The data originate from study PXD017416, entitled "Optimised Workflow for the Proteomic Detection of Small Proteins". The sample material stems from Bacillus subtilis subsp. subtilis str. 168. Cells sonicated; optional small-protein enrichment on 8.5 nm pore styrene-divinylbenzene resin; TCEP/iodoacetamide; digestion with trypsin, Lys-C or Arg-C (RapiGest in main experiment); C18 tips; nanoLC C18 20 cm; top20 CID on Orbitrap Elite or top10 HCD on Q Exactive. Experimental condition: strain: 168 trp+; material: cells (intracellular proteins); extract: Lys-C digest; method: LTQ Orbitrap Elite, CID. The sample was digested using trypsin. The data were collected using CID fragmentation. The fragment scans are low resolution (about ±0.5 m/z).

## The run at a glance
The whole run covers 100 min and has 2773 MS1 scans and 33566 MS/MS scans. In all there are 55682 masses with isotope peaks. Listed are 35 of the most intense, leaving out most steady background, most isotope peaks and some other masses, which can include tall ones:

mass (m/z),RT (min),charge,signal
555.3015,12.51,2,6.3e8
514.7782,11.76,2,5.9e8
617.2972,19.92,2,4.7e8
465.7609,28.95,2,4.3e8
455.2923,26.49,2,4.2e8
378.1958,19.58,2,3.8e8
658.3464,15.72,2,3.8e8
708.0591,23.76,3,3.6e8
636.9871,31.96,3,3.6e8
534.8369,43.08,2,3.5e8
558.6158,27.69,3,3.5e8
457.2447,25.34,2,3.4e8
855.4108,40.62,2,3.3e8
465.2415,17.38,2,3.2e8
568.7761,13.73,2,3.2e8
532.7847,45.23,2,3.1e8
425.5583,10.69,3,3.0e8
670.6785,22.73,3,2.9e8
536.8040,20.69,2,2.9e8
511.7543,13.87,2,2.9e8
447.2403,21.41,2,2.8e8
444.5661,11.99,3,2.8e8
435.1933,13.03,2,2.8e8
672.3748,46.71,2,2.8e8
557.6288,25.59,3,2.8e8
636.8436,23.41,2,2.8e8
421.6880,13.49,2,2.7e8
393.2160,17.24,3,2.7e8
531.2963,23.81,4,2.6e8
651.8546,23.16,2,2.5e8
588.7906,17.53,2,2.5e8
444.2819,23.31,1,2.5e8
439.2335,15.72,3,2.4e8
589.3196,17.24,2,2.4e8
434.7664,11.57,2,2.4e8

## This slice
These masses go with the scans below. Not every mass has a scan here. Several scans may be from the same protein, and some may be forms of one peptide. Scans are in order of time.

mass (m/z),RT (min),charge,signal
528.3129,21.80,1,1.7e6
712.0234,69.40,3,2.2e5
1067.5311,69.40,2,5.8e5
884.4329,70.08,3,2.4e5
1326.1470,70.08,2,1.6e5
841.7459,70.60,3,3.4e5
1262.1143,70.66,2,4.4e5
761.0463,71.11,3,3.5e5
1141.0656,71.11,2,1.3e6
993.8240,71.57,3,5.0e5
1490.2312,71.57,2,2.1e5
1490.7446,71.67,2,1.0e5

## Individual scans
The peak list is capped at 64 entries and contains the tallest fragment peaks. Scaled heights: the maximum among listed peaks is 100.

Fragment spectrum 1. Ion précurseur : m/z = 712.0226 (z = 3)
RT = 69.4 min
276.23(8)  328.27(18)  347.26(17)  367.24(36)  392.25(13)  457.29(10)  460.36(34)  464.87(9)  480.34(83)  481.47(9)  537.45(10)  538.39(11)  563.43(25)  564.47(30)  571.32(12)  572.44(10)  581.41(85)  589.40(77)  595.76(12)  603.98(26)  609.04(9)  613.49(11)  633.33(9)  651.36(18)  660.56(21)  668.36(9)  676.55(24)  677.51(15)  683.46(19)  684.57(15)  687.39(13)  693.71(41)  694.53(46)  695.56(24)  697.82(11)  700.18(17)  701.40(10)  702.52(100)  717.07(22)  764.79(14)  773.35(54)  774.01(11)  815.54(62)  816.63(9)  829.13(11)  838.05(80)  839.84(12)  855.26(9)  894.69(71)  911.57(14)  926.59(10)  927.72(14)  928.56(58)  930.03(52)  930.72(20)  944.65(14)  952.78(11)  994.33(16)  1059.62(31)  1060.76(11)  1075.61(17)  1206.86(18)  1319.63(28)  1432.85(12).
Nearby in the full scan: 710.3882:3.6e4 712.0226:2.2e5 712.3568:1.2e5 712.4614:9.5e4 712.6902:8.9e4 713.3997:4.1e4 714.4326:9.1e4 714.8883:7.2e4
Peak identities: y2 +EK = 276.23 | y3 +A = 347.26 | y4 +L = 460.36 | y5 +E = 589.40 | y6 +L = 702.52 | y7 +L = 815.54 | y8 +E = 944.65 | y9 +D = 1059.62 | y10^2 +F = 603.98 | y14^2 = 839.84 | b4 = 457.29 | b6 +DD = 687.39 | b8 +QI = 928.56 | b9 +F = 1075.61 | b9^2 = 538.39 | b10^2 +D = 595.76 | b11 +E = 1319.63 | b12 +L = 1432.85 | b12^2 = 717.07 | b13^2 +L = 773.35 | b14^2 +E = 838.05 | b15^2 +L = 894.69 | b16^2 +A = 930.03 | y8-H2O = 926.59 | b8-NH3 = 911.57 | b14-H2O^2 = 829.13 | b11-H2O^2 or y11-H2O^2 = 651.36 | y11^2 or b11^2 = 660.56 | y7 iso1 = 816.63 | y9 iso1 = 1060.76
Ranked matches:
#1 QSQIDDQIFDELLELAEK [99%]
From: Uncharacterized protein YlxR (ylxR, P32728)

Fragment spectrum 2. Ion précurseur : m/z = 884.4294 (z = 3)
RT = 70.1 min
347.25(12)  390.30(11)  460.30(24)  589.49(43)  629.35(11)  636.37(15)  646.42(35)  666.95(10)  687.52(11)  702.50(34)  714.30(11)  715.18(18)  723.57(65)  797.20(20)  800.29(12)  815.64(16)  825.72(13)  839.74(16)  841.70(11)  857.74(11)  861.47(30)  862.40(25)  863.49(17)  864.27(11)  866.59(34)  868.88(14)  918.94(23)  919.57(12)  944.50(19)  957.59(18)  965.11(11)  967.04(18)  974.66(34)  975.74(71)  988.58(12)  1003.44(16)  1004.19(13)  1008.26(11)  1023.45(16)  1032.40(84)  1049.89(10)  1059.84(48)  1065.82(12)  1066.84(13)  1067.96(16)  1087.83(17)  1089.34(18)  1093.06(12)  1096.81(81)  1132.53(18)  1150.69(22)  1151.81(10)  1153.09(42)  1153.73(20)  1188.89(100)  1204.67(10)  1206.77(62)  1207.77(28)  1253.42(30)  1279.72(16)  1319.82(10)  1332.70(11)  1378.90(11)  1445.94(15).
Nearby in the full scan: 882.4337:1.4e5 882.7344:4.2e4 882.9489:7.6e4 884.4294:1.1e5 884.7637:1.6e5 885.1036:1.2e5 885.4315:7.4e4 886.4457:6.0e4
Compared with scan 1, the neutral mass is about 517.22 Da heavier. Shared peaks include scan 1's y3, y4, y5, y6, y7, y8, y9 and y14^2. Moved by the same mass, divided by the ion's charge: scan 1's b4 to 974.66 (b8 here), b6 to 1204.67 (b10 here), b8 to 1445.94 (b12 here), b9^2 to 797.20 (b13^2 here), b12^2 to 975.74 (b16^2 here).
Peak identities: y3 +AEK = 347.25 | y4 +L = 460.30 | y5 +E = 589.49 | y6 +L = 702.50 | y7 +L = 815.64 | y8 +E = 944.50 | y9 +D = 1059.84 | y10 +F = 1206.77 | y11 +I = 1319.82 | y14^2 +DDQ = 839.74 | y18^2 = 1067.96 | b5 = 646.42 | b7 +SQ = 861.47 | b8 +I = 974.66 | b10 +DD = 1204.67 | b11 +Q = 1332.70 | b11^2 = 666.95 | b12 +I = 1445.94 | b12^2 = 723.57 | b13^2 +F = 797.20 | b15^2 +DE = 918.94 | b16^2 +L = 975.74 | b17^2 +L = 1032.40 | b18^2 +E = 1096.81 | b19^2 +L = 1153.09 | b20^2 +A = 1188.89 | b21^2 +E = 1253.42 | b5-NH3 = 629.35 | b8-NH3 = 957.59 | b18-H2O^2 = 1087.83 | y10 iso1 = 1207.77
Ranked matches:
#1 QNQFQSQIDDQIFDELLELAEK [99%]
From: Uncharacterized protein YlxR (ylxR, P32728)

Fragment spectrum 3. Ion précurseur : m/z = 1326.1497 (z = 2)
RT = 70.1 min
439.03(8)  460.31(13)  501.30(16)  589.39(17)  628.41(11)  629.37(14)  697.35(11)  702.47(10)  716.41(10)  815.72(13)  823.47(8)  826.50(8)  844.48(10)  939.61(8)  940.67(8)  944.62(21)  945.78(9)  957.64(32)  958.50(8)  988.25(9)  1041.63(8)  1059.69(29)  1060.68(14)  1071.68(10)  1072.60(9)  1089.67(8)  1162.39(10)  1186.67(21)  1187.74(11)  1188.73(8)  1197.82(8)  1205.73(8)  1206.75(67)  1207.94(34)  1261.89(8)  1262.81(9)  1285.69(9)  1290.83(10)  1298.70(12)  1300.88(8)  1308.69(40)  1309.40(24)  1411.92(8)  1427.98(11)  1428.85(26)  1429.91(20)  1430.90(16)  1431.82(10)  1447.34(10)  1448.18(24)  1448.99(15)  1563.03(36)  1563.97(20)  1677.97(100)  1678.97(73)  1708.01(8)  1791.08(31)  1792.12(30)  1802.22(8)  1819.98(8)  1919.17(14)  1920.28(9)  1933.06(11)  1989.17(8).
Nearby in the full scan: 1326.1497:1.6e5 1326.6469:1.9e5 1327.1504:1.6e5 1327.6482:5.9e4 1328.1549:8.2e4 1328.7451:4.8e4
The same neutral mass as scan 2, in a different charge state and at about the same time. The peaks in common include that scan's y4, y5, y6, y7, y8, y9 and y10.
Peak identities: y4 = 460.31 | y5 +E = 589.39 | y6 +L = 702.47 | y7 +L = 815.72 | y8 +E = 944.62 | y9 +D = 1059.69 | y10 +F = 1206.75 | y13 +DQI = 1563.03 | y14 +D = 1677.97 | y15 +I = 1791.08 | y16 +Q = 1919.17 | b9 = 1089.67 | b14 = 1708.01 | y9-H2O = 1041.63 | y17-NH3 = 1989.17 | b4-NH3 = 501.30 | b5-H2O = 628.41 | b5-NH3 = 629.37 | b6-NH3 = 716.41 | b7-NH3 = 844.48 | b8-NH3 = 957.64 | b9-H2O = 1071.68 | b10-H2O = 1186.67 | b12-NH3 = 1428.85 | b15-NH3 = 1819.98 | b16-NH3 = 1933.06 | y8 iso1 = 945.78 | b8-NH3 iso1 = 958.50 | y9 iso1 = 1060.68 | y10 iso1 = 1207.94 | b12-NH3 iso1 = 1429.91 | y13 iso1 = 1563.97 | y14 iso1 = 1678.97 | y15 iso1 = 1792.12 | y16 iso1 = 1920.28
Ranked matches:
#1 QNQFQSQIDDQIFDELLELAEK [99%]
From: Uncharacterized protein YlxR (ylxR, P32728)

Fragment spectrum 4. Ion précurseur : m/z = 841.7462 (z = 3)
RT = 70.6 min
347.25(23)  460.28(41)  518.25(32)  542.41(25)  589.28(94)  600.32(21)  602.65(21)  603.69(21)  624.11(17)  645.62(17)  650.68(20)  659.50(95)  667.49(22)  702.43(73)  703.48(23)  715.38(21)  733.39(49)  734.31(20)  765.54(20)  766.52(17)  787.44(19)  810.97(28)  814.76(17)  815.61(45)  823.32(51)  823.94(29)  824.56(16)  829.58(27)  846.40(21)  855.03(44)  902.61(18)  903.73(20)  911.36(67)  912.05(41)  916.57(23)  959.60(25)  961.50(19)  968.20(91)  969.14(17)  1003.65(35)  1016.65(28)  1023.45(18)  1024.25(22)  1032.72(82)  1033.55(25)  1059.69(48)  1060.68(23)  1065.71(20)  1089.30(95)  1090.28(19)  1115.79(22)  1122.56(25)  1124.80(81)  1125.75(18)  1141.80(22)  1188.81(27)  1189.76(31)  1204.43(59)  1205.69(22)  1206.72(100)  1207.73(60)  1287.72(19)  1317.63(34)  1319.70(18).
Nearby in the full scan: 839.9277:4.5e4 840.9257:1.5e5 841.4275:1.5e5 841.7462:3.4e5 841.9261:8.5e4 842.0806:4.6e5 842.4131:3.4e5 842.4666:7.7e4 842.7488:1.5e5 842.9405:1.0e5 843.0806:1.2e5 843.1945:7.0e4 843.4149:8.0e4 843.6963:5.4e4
Relative to scan 2, the neutral mass is about 128.05 Da lighter. Shared peaks include scan 2's y3, y4, y5, y6, y7, y9, y10 and y11. Moved by the same mass, divided by the ion's charge: that scan's b5 to 518.25 (b4 here), b7 to 733.39 (b6 here), b8 to 846.40 (b7 here), b11 to 1204.43 (b10 here), b11^2 to 602.65 (b10^2 here).
Peak identities: y3 +AEK = 347.25 | y4 +L = 460.28 | y5 +E = 589.28 | y6 +L = 702.43 | y7 +L = 815.61 | y9 +DE = 1059.69 | y10 +F = 1206.72 | y11 +I = 1319.70 | y17^2 = 1003.65 | b4 = 518.25 | b6 +SQ = 733.39 | b7 +I = 846.40 | b8 +D = 961.50 | b10 +DQ = 1204.43 | b10^2 = 602.65 | b11 +I = 1317.63 | b11^2 = 659.50 | b14^2 +FDE = 855.03 | b15^2 +L = 911.36 | b16^2 +L = 968.20 | b17^2 +E = 1032.72 | b18^2 +L = 1089.30 | b19^2 +A = 1124.80 | b15-H2O^2 = 902.61 | b19-H2O^2 = 1115.79 | b6-H2O or y12-H2O^2 = 715.38 | y6 iso1 = 703.48 | b6 iso1 = 734.31 | y9 iso1 = 1060.68 | y10 iso1 = 1207.73
Ranked matches:
#1 NQFQSQIDDQIFDELLELAEK [99%]
From: Uncharacterized protein YlxR (ylxR, P32728)

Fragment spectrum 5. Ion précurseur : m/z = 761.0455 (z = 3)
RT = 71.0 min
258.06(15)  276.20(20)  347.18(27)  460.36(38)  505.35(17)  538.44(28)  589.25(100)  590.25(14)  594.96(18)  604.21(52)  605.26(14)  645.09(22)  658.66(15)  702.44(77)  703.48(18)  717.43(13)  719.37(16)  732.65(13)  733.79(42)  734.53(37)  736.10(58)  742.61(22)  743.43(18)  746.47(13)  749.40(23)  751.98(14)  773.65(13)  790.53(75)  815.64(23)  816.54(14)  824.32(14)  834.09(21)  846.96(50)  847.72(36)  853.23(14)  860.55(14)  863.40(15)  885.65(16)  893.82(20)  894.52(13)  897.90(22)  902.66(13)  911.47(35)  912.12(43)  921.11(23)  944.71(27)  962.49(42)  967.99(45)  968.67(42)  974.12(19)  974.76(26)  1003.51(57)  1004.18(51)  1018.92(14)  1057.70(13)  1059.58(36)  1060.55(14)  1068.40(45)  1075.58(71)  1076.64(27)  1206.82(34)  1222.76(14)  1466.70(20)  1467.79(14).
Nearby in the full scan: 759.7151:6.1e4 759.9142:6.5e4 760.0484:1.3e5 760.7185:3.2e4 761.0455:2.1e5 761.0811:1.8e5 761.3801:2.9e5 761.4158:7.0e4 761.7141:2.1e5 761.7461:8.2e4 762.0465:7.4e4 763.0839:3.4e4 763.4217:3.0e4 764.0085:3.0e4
Against scan 1, the neutral mass is about 147.07 Da heavier. Recurring here: scan 1's y3, y4, y5, y6, y7, y8 and y9. Moved by the same mass, divided by the ion's charge: scan 1's b8 to 1075.58 (b9 here), b9 to 1222.76 (b10 here), b11 to 1466.70 (b12 here), b12^2 to 790.53 (b13^2 here), b13^2 to 846.96 (b14^2 here).
Peak identities: y3 +AEK = 347.18 | y4 +L = 460.36 | y5 +E = 589.25 | y6 +L = 702.44 | y7 +L = 815.64 | y8 +E = 944.71 | y9 +D = 1059.58 | y10 +F = 1206.82 | b6 = 719.37 | b8 +DQ = 962.49 | b9 +I = 1075.58 | b9^2 = 538.44 | b10 +F = 1222.76 | b12 +DE = 1466.70 | b12^2 = 733.79 | b13^2 +L = 790.53 | b14^2 +L = 846.96 | b15^2 +E = 911.47 | b16^2 +L = 967.99 | b18^2 +AE = 1068.40 | y10-H2O^2 = 594.96 | b15-H2O^2 = 902.66 | y2 or b2 = 276.20 | y10^2 or b5 = 604.21 | y17^2 or b17^2 = 1003.51 | y5 iso1 = 590.25 | y6 iso1 = 703.48 | y7 iso1 = 816.54 | y9 iso1 = 1060.55 | b9 iso1 = 1076.64 | b12 iso1 = 1467.79
Ranked matches:
#1 FQSQIDDQIFDELLELAEK [99%]
From: Uncharacterized protein YlxR (ylxR, P32728)

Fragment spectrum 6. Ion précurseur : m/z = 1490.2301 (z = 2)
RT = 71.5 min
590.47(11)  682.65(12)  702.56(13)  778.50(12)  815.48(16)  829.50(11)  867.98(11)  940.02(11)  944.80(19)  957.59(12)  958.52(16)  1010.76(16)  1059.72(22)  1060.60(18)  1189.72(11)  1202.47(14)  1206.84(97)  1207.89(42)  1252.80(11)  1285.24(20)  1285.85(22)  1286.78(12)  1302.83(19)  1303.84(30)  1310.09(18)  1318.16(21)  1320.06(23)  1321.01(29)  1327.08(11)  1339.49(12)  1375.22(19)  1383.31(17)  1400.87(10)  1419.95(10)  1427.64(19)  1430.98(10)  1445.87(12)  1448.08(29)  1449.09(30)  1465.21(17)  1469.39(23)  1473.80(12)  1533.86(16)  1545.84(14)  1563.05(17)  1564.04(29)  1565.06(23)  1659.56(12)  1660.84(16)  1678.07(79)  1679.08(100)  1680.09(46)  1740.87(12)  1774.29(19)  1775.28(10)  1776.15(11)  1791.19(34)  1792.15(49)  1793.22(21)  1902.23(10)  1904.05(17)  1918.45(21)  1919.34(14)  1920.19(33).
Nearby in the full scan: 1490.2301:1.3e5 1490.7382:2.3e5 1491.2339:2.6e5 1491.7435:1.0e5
Compared with scan 3, the neutral mass is about 328.16 Da heavier. Recurring here: that scan's y6, y8, y9, y10, y13, y14 and y15.
Peak identities: y6 = 702.56 | y8 +EL = 944.80 | y9 +D = 1059.72 | y10 +F = 1206.84 | y11 +I = 1320.06 | y12 +Q = 1448.08 | y13 +D = 1563.05 | y14 +D = 1678.07 | y15 +I = 1791.19 | b10 = 1189.72 | b11 +I = 1302.83 | b14 +DDQ = 1660.84 | y12-NH3 = 1430.98 | y16-NH3 = 1902.23 | b6-NH3 = 682.65 | b7-NH3 = 829.50 | b8-NH3 = 957.59 | b11-NH3 = 1285.85 | b12-NH3 = 1400.87 | b16-NH3 = 1904.05 | y9 iso1 = 1060.60 | y10 iso1 = 1207.89 | b11-NH3 iso1 = 1286.78 | y12 iso1 = 1449.09 | y14 iso1 = 1679.08
Ranked matches:
#1 NTLQNQFQSQIDDQIFDELLELAEK [90%]
From: Uncharacterized protein YlxR (ylxR, P32728)

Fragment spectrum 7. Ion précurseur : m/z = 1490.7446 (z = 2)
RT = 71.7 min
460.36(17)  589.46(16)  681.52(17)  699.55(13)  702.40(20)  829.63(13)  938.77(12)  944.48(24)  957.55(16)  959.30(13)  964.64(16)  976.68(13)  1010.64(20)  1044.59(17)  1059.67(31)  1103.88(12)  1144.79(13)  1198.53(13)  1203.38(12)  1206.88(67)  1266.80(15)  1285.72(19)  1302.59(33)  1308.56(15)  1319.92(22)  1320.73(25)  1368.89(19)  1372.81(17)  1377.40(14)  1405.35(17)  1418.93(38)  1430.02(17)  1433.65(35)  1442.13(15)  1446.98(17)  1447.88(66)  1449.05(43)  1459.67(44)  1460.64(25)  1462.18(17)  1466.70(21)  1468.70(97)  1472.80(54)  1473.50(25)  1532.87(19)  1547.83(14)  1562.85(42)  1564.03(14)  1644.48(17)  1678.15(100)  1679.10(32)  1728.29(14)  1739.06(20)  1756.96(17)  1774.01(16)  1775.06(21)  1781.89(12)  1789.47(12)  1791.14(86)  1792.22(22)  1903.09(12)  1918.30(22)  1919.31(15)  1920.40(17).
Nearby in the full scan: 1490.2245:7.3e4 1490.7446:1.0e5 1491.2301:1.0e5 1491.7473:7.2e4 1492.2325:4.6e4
Peak identities: y4 = 460.36 | y5 +E = 589.46 | y6 +L = 702.40 | y8 +EL = 944.48 | y9 +D = 1059.67 | y10 +F = 1206.88 | y11 +I = 1319.92 | y12 +Q = 1447.88 | y13 +D = 1562.85 | y14 +D = 1678.15 | y15 +I = 1791.14 | y24^2 = 1433.65 | b6 = 699.55 | b11 = 1302.59 | b13 +DD = 1532.87 | b15 +QI = 1774.01 | b6-H2O = 681.52 | b7-NH3 = 829.63 | b8-NH3 = 957.55 | b9-NH3 = 1044.59 | b11-NH3 = 1285.72 | b15-NH3 = 1756.96 | b16-H2O = 1903.09 | y12 iso1 = 1449.05 | y13 iso1 = 1564.03 | y14 iso1 = 1679.10 | b15 iso1 = 1775.06 | y15 iso1 = 1792.22
Ranked matches:
#1 NTLQNQFQSQIDDQIFDELLELAEK with an M+1 precursor [90%]
From: Uncharacterized protein YlxR (ylxR, P32728)

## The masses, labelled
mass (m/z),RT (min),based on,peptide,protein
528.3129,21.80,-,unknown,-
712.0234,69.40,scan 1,QSQIDDQIFDELLELAEK,ylxR
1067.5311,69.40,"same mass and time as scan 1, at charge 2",QSQIDDQIFDELLELAEK,ylxR
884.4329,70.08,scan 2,QNQFQSQIDDQIFDELLELAEK,ylxR
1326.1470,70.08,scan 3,QNQFQSQIDDQIFDELLELAEK,ylxR
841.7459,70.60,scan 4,NQFQSQIDDQIFDELLELAEK,ylxR
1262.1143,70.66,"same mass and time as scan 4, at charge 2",NQFQSQIDDQIFDELLELAEK,ylxR
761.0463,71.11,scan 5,FQSQIDDQIFDELLELAEK,ylxR
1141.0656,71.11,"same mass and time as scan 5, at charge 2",FQSQIDDQIFDELLELAEK,ylxR
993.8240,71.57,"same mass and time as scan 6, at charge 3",NTLQNQFQSQIDDQIFDELLELAEK,ylxR
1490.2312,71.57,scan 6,NTLQNQFQSQIDDQIFDELLELAEK,ylxR
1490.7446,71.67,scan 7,NTLQNQFQSQIDDQIFDELLELAEK with an M+1 precursor,ylxR

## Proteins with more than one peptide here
- Scans 1, 2, 3, 4, 5, 6 and 7: 5 peptides of Uncharacterized protein YlxR (ylxR, P32728). These scans cover residues 64-88 of its 91 residues.